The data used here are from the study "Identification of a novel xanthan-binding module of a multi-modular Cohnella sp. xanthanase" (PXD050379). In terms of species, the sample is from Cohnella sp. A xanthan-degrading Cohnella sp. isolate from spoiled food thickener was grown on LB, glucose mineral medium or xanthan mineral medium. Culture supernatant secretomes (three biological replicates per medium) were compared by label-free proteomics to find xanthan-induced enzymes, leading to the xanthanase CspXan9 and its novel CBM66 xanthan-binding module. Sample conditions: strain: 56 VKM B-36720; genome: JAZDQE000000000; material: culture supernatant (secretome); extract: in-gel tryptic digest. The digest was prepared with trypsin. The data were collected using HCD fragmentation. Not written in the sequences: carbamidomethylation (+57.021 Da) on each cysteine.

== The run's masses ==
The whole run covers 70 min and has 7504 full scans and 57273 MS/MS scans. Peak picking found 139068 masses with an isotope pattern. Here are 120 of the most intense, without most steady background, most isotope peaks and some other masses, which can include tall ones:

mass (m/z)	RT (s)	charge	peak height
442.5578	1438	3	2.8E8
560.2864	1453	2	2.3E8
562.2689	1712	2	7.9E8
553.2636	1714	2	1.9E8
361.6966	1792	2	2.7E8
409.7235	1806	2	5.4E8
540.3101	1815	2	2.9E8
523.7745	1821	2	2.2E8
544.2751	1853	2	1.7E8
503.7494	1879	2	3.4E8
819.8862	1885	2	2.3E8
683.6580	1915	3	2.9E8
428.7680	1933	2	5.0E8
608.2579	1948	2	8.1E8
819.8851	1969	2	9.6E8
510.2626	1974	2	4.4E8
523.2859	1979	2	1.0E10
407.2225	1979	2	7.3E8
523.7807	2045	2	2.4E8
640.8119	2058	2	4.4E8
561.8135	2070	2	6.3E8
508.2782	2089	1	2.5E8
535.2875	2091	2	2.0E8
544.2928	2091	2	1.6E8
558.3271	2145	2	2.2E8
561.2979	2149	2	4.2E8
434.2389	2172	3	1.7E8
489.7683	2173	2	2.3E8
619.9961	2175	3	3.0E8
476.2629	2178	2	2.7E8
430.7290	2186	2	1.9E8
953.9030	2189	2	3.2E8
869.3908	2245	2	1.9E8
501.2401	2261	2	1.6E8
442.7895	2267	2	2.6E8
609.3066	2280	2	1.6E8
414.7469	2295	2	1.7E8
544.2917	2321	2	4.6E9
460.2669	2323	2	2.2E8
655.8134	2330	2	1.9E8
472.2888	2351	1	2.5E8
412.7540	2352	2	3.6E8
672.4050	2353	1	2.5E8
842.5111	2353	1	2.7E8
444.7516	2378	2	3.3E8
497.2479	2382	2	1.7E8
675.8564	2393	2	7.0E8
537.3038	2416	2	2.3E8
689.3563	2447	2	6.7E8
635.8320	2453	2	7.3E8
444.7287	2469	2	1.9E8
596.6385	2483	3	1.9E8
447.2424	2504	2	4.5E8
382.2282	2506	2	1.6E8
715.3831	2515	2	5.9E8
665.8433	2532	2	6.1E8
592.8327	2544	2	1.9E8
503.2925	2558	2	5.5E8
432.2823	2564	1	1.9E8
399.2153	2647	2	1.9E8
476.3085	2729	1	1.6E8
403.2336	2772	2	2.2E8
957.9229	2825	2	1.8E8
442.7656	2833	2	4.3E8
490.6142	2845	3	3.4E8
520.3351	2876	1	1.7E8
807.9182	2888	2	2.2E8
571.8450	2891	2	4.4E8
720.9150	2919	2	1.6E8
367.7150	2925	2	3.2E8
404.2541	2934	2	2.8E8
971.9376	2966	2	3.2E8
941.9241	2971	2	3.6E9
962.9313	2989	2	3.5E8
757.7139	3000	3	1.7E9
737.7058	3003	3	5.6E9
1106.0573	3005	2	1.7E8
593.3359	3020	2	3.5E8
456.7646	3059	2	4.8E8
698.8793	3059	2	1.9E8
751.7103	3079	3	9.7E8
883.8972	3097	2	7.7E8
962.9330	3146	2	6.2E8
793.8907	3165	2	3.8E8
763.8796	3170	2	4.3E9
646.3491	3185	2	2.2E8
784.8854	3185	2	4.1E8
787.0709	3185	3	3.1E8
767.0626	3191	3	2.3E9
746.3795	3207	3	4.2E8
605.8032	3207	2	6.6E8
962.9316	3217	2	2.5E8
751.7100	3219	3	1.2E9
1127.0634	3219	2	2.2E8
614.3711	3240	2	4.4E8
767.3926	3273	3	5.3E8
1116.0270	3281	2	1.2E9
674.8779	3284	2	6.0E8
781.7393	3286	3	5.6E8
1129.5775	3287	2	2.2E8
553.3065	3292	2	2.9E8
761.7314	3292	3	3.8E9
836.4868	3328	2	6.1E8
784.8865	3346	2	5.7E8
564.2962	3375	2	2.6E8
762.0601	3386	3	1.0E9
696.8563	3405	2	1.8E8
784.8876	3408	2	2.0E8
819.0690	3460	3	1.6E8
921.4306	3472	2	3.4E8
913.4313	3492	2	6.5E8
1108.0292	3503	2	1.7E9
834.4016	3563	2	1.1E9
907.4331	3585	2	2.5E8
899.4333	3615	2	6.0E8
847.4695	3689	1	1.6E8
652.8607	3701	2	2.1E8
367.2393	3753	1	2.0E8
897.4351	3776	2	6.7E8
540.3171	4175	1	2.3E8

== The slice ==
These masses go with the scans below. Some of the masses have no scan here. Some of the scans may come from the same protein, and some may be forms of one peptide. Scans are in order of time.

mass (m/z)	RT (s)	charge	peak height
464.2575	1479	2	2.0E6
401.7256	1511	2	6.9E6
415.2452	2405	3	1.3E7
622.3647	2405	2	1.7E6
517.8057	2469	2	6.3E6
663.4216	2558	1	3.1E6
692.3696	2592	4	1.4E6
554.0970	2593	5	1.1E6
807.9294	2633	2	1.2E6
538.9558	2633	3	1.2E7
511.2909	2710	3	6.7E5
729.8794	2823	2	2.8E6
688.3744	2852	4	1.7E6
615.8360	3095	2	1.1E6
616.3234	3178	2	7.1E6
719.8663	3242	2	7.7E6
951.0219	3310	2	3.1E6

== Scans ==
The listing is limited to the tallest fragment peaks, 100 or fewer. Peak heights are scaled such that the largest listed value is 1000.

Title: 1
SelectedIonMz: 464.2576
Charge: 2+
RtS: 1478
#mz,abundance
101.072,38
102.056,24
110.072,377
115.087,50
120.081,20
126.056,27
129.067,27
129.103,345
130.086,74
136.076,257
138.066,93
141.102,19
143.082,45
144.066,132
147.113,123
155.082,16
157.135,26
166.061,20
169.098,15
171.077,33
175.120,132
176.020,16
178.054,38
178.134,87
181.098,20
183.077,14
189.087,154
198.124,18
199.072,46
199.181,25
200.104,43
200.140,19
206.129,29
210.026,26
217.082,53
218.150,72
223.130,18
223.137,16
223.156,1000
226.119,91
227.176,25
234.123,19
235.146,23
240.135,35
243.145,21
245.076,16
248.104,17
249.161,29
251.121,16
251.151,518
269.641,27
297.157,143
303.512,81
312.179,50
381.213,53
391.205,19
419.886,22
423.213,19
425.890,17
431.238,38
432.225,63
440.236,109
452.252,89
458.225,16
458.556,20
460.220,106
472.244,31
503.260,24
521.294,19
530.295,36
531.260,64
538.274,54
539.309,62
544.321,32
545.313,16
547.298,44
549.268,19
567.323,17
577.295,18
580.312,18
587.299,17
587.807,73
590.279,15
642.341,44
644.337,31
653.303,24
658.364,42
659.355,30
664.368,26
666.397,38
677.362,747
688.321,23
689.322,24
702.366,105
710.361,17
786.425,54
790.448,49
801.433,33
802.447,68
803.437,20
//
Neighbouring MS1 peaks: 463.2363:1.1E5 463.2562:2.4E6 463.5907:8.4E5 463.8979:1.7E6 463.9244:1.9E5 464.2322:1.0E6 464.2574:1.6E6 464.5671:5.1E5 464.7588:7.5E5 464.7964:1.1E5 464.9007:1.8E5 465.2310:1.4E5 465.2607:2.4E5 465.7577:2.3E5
First choice: HIPQAYAK, confident, 99%
Explained peaks: 101.072: imm. Q | 110.072: imm. H | 129.103: y1-H2O | 130.086: y1-NH3 | 136.076: imm. Y | 147.113: y1 | 198.124: internal-PQ-CO | 200.104: internal-QA | 200.140: y2-H2O | 218.150: y2 | 223.156: a2 | 226.119: internal-PQ | 251.151: b2 | 297.157: internal-PQA | 381.213: y3 | 391.205: b7++ | 452.252: y4 | 460.220: internal-PQAY | 531.260: internal-PQAYA | 547.298: b5 | 580.312: y5 | 677.362: y6 | 710.361: b6 | 790.448: y7

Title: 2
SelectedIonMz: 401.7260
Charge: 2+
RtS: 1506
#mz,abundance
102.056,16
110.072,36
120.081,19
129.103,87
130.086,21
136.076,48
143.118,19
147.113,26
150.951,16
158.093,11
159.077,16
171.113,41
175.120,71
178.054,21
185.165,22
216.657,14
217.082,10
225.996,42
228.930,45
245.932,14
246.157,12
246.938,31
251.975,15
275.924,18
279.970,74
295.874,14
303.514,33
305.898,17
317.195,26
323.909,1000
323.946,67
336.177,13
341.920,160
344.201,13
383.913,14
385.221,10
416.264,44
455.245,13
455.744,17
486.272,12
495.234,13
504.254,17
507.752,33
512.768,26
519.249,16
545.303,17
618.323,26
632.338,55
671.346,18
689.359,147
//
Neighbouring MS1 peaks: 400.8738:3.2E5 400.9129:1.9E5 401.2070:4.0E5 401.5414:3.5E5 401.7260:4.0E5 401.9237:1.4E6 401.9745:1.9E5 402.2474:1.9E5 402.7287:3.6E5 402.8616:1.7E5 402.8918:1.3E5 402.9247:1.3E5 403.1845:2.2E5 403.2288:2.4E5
First choice: IGSEVAAR, confident, 99%
Explained peaks: 102.056: imm. E | 143.118: a2 | 158.093: y1-NH3 | 171.113: b2 | 175.120: y1 | 246.157: y2 | 317.195: y3 | 336.177: y7-H2O++ | 416.264: y4 | 545.303: y5 | 632.338: y6 | 671.346: y7-H2O | 689.359: y7

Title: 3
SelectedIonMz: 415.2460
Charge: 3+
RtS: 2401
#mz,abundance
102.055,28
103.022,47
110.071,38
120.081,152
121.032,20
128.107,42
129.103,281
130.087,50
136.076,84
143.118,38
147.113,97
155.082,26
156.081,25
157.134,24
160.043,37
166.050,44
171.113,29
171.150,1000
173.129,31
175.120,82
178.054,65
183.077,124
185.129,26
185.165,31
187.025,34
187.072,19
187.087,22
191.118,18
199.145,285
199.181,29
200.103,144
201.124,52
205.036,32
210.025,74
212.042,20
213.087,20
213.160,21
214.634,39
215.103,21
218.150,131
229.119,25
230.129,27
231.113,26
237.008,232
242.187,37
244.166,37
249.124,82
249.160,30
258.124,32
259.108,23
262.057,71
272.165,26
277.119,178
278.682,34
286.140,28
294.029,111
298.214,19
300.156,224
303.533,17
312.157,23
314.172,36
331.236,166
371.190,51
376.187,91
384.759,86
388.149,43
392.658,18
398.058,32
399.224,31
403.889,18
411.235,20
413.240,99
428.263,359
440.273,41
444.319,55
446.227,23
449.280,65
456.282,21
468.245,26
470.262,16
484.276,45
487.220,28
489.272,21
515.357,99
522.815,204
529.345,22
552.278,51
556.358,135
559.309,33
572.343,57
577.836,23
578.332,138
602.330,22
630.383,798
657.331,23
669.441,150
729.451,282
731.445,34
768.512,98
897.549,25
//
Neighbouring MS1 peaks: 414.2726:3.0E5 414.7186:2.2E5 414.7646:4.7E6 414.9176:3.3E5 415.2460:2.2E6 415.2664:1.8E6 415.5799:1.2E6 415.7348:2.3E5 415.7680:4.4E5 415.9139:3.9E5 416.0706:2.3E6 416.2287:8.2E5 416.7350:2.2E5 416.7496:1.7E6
First choice: AQFEVIKPGVR, confident, 99%
Explained peaks: 102.055: imm. E | 120.081: imm. F | 175.120: y1 | 183.077: b2-NH3 | 200.103: b2 | 214.634: y4++ | 278.682: y5++ | 376.187: internal-FEV | 384.759: y7++ | 411.235: y4-NH3 | 428.263: y4 | 440.273: y8-H2O++ | 449.280: y8++ | 489.272: internal-FEVI | 522.815: y9++ | 556.358: y5 | 577.836: y10-H2O++ | 578.332: y10-NH3++ | 669.441: y6 | 768.512: y7 | 897.549: y8

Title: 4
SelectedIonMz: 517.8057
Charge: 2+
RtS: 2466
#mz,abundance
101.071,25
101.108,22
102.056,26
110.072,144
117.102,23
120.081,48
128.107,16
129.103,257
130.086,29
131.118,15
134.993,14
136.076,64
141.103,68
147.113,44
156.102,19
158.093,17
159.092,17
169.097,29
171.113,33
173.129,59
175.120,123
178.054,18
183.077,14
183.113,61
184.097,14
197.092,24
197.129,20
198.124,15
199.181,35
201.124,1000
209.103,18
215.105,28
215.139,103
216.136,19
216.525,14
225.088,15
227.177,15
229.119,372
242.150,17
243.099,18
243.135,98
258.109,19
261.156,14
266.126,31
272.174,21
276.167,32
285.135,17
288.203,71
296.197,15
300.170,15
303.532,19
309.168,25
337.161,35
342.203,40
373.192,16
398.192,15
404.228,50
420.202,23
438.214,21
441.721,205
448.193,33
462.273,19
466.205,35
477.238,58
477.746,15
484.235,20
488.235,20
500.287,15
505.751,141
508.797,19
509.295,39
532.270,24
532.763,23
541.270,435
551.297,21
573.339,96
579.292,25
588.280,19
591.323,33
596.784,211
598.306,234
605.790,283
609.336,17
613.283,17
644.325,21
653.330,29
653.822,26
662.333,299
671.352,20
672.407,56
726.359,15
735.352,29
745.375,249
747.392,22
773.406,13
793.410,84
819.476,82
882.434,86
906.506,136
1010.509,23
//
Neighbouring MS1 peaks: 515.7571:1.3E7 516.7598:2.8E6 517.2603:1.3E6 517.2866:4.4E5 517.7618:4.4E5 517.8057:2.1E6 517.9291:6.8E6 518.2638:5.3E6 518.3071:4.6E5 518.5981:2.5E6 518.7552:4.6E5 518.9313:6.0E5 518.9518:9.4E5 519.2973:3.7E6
First choice: KSFVGVELR, probable, 90%
Explained peaks: 101.108: a1 | 102.056: imm. E | 120.081: imm. F | 158.093: y1-NH3 | 175.120: y1 | 198.124: b2-H2O | 216.136: b2 | 288.203: y2 | 462.273: b4 | 508.797: parent-H2O++ | 509.295: parent-NH3++ | 573.339: y5 | 672.407: y6 | 819.476: y7 | 906.506: y8

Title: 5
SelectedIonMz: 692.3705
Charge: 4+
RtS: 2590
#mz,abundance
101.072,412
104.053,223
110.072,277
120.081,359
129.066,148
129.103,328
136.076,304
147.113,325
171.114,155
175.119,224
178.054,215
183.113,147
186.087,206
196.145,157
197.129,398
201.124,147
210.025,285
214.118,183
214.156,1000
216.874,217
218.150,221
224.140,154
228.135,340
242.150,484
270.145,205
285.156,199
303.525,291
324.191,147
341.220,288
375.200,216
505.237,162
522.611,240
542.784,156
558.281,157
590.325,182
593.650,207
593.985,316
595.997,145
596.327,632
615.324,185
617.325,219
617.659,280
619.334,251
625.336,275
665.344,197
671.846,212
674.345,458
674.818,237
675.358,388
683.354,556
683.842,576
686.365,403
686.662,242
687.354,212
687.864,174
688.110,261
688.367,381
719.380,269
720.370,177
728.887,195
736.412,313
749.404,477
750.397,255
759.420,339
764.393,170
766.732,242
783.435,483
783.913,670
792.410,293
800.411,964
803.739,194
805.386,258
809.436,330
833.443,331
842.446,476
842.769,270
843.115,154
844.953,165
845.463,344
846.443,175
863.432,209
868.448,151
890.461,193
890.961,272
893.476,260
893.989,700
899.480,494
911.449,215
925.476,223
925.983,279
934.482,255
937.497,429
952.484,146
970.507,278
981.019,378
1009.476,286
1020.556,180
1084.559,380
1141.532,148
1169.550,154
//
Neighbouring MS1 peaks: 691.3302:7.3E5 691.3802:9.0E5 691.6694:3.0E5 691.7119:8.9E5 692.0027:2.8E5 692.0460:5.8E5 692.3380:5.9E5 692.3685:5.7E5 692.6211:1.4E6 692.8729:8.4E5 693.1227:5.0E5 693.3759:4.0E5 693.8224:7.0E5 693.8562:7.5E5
First choice: no peptide assigned

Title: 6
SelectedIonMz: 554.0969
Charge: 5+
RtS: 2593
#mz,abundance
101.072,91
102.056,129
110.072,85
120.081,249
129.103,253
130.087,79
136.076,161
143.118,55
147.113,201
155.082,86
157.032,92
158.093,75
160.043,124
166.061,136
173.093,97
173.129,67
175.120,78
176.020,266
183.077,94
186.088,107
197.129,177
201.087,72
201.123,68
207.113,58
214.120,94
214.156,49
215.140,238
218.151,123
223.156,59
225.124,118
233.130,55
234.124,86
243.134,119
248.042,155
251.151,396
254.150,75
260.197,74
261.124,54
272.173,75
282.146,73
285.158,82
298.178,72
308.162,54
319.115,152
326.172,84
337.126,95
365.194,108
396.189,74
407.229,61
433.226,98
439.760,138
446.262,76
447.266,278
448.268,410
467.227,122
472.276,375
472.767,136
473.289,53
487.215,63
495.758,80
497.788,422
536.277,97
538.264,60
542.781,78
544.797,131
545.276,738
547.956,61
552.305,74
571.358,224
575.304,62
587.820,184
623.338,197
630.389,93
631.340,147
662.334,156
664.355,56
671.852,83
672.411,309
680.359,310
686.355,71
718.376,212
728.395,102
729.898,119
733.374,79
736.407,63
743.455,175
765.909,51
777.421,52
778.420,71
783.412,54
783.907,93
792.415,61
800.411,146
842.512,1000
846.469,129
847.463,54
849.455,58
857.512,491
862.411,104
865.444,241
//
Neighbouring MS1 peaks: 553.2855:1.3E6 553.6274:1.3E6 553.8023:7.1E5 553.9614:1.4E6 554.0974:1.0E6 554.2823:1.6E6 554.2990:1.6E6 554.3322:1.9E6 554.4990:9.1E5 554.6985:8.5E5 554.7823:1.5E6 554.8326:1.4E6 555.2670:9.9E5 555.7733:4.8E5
First choice: no confident match

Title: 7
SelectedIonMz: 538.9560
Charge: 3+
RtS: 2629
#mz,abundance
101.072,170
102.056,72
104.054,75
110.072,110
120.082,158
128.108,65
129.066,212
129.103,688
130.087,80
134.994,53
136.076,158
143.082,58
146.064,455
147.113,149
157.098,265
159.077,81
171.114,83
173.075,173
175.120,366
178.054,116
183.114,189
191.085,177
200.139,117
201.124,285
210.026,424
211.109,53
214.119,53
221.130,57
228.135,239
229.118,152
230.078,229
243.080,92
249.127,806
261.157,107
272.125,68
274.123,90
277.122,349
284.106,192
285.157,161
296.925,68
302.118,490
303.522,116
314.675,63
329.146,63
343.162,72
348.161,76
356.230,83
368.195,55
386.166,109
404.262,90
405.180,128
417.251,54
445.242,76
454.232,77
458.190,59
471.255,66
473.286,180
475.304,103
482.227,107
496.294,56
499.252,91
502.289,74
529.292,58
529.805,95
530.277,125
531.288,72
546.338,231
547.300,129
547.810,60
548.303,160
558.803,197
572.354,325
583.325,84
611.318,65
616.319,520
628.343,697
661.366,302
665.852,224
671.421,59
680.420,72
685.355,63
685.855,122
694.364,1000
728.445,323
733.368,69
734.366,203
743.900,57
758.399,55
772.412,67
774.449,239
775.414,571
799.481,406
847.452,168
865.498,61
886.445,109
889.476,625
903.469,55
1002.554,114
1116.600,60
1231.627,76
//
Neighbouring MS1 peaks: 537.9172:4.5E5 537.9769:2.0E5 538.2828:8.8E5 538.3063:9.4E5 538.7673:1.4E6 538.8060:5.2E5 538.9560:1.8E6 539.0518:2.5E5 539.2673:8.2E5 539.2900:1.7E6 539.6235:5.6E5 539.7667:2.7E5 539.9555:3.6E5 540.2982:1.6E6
First choice: AGVGVDNIDLDAATKR, confident, 99%
Explained peaks: 101.072: a2 | 129.066: b2 | 175.120: y1 | 200.139: a3 | 214.119: internal-GVG | 228.135: b3 | 272.125: internal-GVD | 285.157: b4 | 329.146: internal-VDN | 343.162: internal-DNI | 386.166: internal-GVDN | 404.262: y3 | 445.242: y8++ | 458.190: internal-DNID | 471.255: a6 | 475.304: y4 | 499.252: b6 | 546.338: y5 | 558.803: y10++ | 616.319: y11++ | 661.366: y6 | 665.852: y12++ | 685.355: y13-H2O++ | 685.855: y13-NH3++ | 694.364: y13++ | 743.900: y14++ | 772.412: y15++ | 774.449: y7 | 889.476: y8 | 1002.554: y9 | 1116.600: y10 | 1231.627: y11

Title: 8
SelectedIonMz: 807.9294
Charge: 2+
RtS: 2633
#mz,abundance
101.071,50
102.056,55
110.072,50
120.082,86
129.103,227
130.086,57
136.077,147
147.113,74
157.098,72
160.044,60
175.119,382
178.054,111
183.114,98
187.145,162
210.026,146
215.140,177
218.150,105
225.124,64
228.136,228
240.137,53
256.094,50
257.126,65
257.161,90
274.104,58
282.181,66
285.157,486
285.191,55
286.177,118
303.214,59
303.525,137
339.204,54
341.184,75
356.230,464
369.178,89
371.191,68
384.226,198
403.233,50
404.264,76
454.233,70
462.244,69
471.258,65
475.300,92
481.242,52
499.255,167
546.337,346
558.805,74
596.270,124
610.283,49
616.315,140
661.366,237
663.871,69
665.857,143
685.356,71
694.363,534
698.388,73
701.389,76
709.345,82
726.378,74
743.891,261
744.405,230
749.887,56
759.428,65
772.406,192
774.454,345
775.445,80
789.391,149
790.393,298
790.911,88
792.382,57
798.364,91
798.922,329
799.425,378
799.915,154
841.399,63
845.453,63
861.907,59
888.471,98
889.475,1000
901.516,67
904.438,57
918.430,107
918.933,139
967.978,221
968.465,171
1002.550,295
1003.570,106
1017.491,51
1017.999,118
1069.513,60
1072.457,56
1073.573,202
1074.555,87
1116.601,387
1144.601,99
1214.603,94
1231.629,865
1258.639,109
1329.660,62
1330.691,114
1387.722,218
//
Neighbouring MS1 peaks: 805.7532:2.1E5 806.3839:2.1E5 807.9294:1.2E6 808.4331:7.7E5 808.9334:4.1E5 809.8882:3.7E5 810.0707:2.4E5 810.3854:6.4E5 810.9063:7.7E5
The same neutral mass as scan 7, in a different charge state and at about the same time. The peaks in common include scan 7's y10, y10++, y11, y11++, y12++, y13++, y14++ and y15++.
First choice: AGVGVDNIDLDAATKR, confident, 99%
Explained peaks: 101.071: a2 | 129.103: internal-GV-CO | 157.098: internal-GV | 175.119: y1 | 228.136: b3 | 257.161: a4 | 285.157: b4 | 303.214: y2 | 356.230: a5 | 371.191: internal-VGVD | 384.226: b5 | 404.264: y3 | 471.258: a6 | 475.300: y4 | 481.242: b6-H2O | 499.255: b6 | 546.337: y5 | 558.805: y10++ | 596.270: b7-NH3 | 616.315: y11++ | 661.366: y6 | 665.857: y12++ | 685.356: y13-H2O++ | 694.363: y13++ | 698.388: a8 | 709.345: b8-NH3 | 726.378: b8 | 743.891: y14++ | 772.406: y15++ | 774.454: y7 | 798.922: parent-H2O++ | 799.425: parent-NH3++ | 841.399: b9 | 889.475: y8 | 1002.550: y9 | 1069.513: b11 | 1116.601: y10 | 1214.603: y11-NH3 | 1231.629: y11 | 1330.691: y12 | 1387.722: y13

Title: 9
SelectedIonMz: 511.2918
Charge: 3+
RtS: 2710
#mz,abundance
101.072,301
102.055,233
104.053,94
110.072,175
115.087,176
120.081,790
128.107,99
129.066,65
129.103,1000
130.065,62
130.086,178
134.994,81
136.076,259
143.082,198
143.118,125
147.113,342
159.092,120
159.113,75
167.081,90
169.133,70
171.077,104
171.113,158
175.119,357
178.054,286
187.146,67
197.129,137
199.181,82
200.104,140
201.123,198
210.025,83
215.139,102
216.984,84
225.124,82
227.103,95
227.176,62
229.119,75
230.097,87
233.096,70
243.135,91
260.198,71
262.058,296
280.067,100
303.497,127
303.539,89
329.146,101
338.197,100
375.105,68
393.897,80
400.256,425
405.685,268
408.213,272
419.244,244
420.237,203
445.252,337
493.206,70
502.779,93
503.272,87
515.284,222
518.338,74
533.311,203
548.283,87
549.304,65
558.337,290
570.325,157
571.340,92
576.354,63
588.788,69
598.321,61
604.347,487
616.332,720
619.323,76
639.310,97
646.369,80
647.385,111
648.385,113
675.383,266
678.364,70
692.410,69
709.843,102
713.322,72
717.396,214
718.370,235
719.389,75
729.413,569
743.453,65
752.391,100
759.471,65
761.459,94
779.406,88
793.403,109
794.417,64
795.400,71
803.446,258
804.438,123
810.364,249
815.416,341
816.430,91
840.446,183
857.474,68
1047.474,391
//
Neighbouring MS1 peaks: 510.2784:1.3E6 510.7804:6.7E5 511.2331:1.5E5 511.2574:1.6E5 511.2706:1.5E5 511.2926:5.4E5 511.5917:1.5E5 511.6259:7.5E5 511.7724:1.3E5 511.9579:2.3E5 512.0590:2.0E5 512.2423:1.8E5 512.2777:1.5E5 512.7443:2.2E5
First choice: KLGSFAAQITDGPVK, confident, 99%
Explained peaks: 101.072: imm. Q | 120.081: imm. F | 129.103: y1-H2O | 130.086: y1-NH3 | 147.113: y1 | 338.197: b7++ | 400.256: y4 | 420.237: y8-H2O++ | 515.284: y5 | 533.311: b5 | 576.354: a6 | 598.321: y6-H2O | 604.347: b6 | 616.332: y6 | 647.385: a7 | 675.383: b7 | 729.413: y7 | 803.446: b8 | 840.446: y8-NH3 | 857.474: y8

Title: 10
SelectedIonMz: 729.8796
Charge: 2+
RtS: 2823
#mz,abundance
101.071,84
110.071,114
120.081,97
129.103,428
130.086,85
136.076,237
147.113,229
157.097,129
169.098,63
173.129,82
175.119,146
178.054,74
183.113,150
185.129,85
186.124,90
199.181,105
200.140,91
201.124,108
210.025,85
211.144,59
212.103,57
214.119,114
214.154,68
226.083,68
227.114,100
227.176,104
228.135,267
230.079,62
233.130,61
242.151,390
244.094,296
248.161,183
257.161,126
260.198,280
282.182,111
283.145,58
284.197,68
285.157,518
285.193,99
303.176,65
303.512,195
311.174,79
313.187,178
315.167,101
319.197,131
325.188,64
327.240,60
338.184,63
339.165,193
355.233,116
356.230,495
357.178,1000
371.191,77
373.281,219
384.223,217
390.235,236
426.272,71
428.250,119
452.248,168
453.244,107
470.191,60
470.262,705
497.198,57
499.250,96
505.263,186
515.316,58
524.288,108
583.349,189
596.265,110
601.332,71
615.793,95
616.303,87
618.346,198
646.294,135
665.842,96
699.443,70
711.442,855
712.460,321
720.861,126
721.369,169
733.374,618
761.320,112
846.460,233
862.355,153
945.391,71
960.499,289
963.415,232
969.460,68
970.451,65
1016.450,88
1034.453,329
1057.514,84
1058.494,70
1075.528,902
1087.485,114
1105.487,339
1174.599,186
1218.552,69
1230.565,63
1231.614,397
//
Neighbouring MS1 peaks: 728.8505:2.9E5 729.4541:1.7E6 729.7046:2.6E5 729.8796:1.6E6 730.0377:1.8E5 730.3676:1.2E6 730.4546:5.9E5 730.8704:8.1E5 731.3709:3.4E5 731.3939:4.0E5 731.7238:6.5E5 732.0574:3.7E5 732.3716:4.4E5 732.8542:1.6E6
Compared with scan 8, this peptide measures about 156.10 Da lighter. Recurring here: that scan's b3, b4, b5 and b6. Moved by the same mass: that scan's y2 to 147.113 (y1 here), y3 to 248.161 (y2 here), y4 to 319.197 (y3 here), y5 to 390.235 (y4 here), y6 to 505.263 (y5 here).
First choice: AGVGVDNIDLDAATK, confident, 99%
Explained peaks: 101.071: a2 | 129.103: y1-H2O | 130.086: y1-NH3 | 147.113: y1 | 200.140: a3 | 214.119: internal-GVG | 228.135: b3 | 248.161: y2 | 257.161: a4 | 285.157: b4 | 313.187: internal-GVGV | 319.197: y3 | 356.230: a5 | 371.191: internal-VGVD | 384.223: b5 | 390.235: y4 | 499.250: b6 | 505.263: y5 | 596.265: b7-NH3 | 618.346: y6 | 665.842: y13++ | 720.861: parent-H2O++ | 721.369: parent-NH3++ | 733.374: y7 | 846.460: y8 | 960.499: y9 | 1057.514: y10-H2O | 1058.494: y10-NH3 | 1075.528: y10 | 1174.599: y11 | 1231.614: y12

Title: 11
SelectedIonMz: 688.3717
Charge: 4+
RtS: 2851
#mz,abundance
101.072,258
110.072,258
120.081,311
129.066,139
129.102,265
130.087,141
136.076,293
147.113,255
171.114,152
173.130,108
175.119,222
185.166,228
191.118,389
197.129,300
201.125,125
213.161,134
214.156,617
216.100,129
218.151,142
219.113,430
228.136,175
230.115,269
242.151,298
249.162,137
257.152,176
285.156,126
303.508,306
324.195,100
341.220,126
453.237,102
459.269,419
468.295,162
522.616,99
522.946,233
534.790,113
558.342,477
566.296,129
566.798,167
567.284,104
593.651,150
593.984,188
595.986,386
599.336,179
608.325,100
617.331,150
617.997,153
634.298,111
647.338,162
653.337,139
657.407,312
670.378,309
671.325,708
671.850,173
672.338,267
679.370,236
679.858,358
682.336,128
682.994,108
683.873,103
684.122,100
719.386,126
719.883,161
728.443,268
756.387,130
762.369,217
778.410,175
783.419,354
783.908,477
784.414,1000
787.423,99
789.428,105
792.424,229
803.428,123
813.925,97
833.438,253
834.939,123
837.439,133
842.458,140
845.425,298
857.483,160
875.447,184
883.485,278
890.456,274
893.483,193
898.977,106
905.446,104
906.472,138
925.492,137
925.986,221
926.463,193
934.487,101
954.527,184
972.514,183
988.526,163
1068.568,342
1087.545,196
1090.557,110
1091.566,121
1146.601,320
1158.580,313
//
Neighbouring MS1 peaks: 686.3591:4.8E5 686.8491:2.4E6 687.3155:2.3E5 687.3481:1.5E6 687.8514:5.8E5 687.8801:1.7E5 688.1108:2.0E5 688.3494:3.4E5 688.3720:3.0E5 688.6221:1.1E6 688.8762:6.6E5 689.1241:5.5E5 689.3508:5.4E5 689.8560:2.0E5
First choice: not identified

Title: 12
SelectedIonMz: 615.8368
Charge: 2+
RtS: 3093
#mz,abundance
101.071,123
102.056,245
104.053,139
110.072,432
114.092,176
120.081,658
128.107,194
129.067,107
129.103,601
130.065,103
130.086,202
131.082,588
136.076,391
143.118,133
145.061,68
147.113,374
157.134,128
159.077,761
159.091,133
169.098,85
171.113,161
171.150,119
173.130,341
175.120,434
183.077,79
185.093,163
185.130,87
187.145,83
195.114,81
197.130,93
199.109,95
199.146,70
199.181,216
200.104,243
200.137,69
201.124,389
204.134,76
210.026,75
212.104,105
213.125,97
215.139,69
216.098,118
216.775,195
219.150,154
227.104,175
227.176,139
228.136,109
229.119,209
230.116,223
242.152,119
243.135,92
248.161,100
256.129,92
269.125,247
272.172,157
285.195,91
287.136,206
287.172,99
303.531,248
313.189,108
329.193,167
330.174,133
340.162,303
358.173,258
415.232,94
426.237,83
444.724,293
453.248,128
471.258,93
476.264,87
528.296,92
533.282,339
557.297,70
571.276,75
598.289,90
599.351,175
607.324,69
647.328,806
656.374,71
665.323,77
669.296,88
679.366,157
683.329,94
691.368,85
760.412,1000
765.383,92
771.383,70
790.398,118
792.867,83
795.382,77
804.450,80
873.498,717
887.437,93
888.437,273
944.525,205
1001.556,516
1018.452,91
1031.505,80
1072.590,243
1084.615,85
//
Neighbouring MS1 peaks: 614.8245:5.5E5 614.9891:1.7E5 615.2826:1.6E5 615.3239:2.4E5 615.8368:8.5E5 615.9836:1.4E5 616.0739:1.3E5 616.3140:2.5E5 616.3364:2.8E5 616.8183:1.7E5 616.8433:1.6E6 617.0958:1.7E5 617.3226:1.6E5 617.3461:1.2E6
First choice: SAAGALLNGFGPR, confident, 99%
Explained peaks: 101.071: internal-AG-CO | 120.081: imm. F | 129.067: internal-AG | 131.082: a2 | 157.134: internal-AL-CO | 159.077: b2 | 175.120: y1 | 185.130: internal-AL | 199.181: internal-LL-CO | 200.104: internal-AAG | 212.104: b3-H2O | 227.176: internal-LL | 228.136: internal-LN | 230.116: b3 | 242.152: internal-GAL | 269.125: b4-H2O | 272.172: y2 | 287.136: b4 | 313.189: internal-AGAL | 329.193: y3 | 340.162: b5-H2O | 358.173: b5 | 453.248: b6-H2O | 471.258: b6 | 476.264: y4 | 533.282: y5 | 607.324: parent-NH3++ | 647.328: y6 | 760.412: y7 | 873.498: y8 | 944.525: y9 | 1001.556: y10 | 1072.590: y11

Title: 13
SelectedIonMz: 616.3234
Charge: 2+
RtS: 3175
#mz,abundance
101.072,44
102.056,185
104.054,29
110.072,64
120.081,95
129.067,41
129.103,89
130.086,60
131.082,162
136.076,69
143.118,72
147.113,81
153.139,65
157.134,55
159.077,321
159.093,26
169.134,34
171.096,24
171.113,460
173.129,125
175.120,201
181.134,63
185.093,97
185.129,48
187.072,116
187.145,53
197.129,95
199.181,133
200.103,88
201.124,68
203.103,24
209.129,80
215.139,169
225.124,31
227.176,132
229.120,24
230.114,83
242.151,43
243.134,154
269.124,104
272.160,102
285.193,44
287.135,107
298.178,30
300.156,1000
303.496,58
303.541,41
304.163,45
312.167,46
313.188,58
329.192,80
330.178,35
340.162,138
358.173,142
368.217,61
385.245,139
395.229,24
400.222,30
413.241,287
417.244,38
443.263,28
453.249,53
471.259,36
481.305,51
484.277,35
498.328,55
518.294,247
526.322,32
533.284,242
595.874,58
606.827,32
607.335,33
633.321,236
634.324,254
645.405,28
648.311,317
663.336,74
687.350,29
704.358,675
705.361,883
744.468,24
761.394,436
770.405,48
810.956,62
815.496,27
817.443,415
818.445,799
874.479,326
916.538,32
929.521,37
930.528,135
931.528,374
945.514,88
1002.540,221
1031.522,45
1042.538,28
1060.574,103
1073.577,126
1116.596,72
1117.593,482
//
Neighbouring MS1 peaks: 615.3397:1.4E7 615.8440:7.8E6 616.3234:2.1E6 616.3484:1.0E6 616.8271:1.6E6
Against scan 12, the neutral mass is about 0.97 Da heavier. Recurring here: that scan's b2, b3, b4, b5, b6, y1, y3 and y5. Shifted by that mass: that scan's y6 to 648.311, y7 to 761.394, y8 to 874.479, y9 to 945.514, y10 to 1002.540.
First choice: SAAGALLN(+0.98)GFGPR, confident, 99%
Explained peaks: 120.081: imm. F | 131.082: a2 | 159.077: b2 | 175.120: y1 | 200.103: internal-AAG | 230.114: b3 | 242.151: internal-GAL | 269.124: b4-H2O | 287.135: b4 | 312.167: y3-NH3 | 313.188: internal-AGAL | 329.192: y3 | 330.178: a5 | 340.162: b5-H2O | 358.173: b5 | 413.241: internal-ALLN(+0.98) | 443.263: a6 | 453.249: b6-H2O | 471.259: b6 | 533.284: y5 | 648.311: y6 | 761.394: y7 | 874.479: y8 | 945.514: y9 | 1002.540: y10 | 1073.577: y11

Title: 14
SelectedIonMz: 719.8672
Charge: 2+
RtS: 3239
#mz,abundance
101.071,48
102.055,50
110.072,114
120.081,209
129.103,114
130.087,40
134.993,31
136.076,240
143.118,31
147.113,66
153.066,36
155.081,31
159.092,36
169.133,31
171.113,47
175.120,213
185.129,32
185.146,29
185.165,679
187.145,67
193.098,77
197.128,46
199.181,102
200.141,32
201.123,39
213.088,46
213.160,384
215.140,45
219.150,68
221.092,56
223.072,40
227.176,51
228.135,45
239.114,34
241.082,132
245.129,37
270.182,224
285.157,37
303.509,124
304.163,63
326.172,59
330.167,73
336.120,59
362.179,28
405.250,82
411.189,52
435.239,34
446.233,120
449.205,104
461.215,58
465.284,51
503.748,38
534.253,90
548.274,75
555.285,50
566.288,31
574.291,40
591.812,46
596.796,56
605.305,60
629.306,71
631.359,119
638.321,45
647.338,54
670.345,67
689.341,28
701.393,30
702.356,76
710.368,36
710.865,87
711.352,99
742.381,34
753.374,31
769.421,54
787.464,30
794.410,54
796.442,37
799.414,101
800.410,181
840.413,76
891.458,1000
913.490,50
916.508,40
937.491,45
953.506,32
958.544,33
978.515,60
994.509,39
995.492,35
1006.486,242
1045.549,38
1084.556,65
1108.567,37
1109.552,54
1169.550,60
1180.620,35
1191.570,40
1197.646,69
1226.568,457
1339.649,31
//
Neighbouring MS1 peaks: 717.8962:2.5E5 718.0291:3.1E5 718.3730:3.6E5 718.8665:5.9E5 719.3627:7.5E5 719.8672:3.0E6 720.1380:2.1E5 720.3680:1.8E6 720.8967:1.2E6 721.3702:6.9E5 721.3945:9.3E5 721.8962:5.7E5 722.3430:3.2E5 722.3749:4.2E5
First choice: VLGYDPFLTEER, confident, 99%
Explained peaks: 102.055: imm. E | 120.081: imm. F | 136.076: imm. Y | 143.118: internal-LG-CO | 171.113: internal-LG | 175.120: y1 | 185.165: a2 | 187.145: internal-LT-CO | 193.098: internal-GY-CO | 197.128: internal-LT-H2O | 213.088: internal-DP | 213.160: b2 | 215.140: internal-LT | 221.092: internal-GY | 245.129: internal-PF | 270.182: b3 | 304.163: y2 | 336.120: internal-GYD | 446.233: y7++ | 449.205: internal-LGYD | 503.748: y8++ | 534.253: y4 | 548.274: b5 | 647.338: y5 | 710.865: parent-H2O++ | 711.352: parent-NH3++ | 794.410: y6 | 891.458: y7 | 1006.486: y8 | 1169.550: y9 | 1226.568: y10 | 1339.649: y11

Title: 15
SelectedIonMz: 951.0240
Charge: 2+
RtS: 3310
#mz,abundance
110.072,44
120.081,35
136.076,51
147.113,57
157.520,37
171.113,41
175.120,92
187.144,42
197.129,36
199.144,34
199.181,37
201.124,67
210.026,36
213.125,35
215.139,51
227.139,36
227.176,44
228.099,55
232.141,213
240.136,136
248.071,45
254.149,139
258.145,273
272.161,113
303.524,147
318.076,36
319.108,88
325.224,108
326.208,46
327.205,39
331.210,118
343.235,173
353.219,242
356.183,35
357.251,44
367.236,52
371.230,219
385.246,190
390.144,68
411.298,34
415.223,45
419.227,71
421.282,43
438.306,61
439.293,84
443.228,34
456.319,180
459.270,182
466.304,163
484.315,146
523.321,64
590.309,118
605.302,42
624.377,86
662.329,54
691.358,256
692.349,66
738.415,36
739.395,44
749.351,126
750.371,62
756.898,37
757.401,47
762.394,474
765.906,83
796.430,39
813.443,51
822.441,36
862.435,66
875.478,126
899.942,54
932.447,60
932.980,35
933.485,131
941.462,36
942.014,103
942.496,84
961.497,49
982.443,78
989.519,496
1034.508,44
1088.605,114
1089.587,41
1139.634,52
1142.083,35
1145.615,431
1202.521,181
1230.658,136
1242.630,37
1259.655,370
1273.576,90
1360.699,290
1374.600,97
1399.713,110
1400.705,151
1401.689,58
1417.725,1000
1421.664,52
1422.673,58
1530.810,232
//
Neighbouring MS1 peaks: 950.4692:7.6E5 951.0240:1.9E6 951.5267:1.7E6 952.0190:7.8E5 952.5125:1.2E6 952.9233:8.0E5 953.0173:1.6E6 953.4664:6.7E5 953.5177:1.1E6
First choice: VGTLLGTNGVNIATMQVGR, confident, 99%
Explained peaks: 171.113: internal-LG | 175.120: y1 | 187.144: internal-TL-CO | 197.129: internal-TL-H2O | 199.181: internal-LL-CO | 215.139: internal-TL | 227.176: internal-LL | 232.141: y2 | 240.136: b3-H2O | 254.149: internal-GTL-H2O | 258.145: b3 | 272.161: internal-GTL | 327.205: internal-VNI | 331.210: y3 | 343.235: a4 | 353.219: b4-H2O | 371.230: b4 | 385.246: internal-GTLL | 456.319: a5 | 459.270: y4 | 466.304: b5-H2O | 484.315: b5 | 523.321: b6-H2O | 590.309: y5 | 624.377: b7-H2O | 691.358: y6 | 738.415: b8-H2O | 739.395: b8-NH3 | 756.898: y15-H2O++ | 757.401: y15-NH3++ | 762.394: y7 | 765.906: y15++ | 796.430: b9-NH3 | 813.443: b9 | 822.441: y16++ | 875.478: y8 | 942.014: parent-H2O++ | 942.496: parent-NH3++ | 989.519: y9 | 1139.634: b12 | 1145.615: y11 | 1242.630: y12-NH3 | 1259.655: y12 | 1360.699: y13 | 1399.713: y14-H2O | 1400.705: y14-NH3 | 1417.725: y14 | 1530.810: y15

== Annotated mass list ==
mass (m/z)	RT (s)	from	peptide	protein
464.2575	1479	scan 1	HIPQAYAK	serA
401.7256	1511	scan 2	IGSEVAAR	serA
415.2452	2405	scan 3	AQFEVIKPGVR	serA
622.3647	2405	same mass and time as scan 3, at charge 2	AQFEVIKPGVR	serA
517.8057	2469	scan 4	KSFVGVELR	serA
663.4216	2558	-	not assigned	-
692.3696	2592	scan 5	not assigned	-
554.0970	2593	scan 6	not assigned	-
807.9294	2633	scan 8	AGVGVDNIDLDAATKR	serA
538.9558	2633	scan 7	AGVGVDNIDLDAATKR	serA
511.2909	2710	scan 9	KLGSFAAQITDGPVK	serA
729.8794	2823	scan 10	AGVGVDNIDLDAATK	serA
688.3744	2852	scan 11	not assigned	-
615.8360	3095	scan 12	SAAGALLNGFGPR	serA
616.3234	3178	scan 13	SAAGALLN(+0.98)GFGPR	serA
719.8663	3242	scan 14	VLGYDPFLTEER	serA
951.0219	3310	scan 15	VGTLLGTNGVNIATMQVGR	serA

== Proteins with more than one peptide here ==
- Scans 1, 2, 3, 4, 7, 8, 9, 10, 12, 13, 14 and 15: 10 peptides of D-3-phosphoglycerate dehydrogenase (serA, A0ABT6TF53, Cohnella hashimotonis). These scans cover residues 72-87, 116-123, 132-140, 152-159, 167-178, 216-226, 335-349, 428-440 and 472-490 of its 530 residues.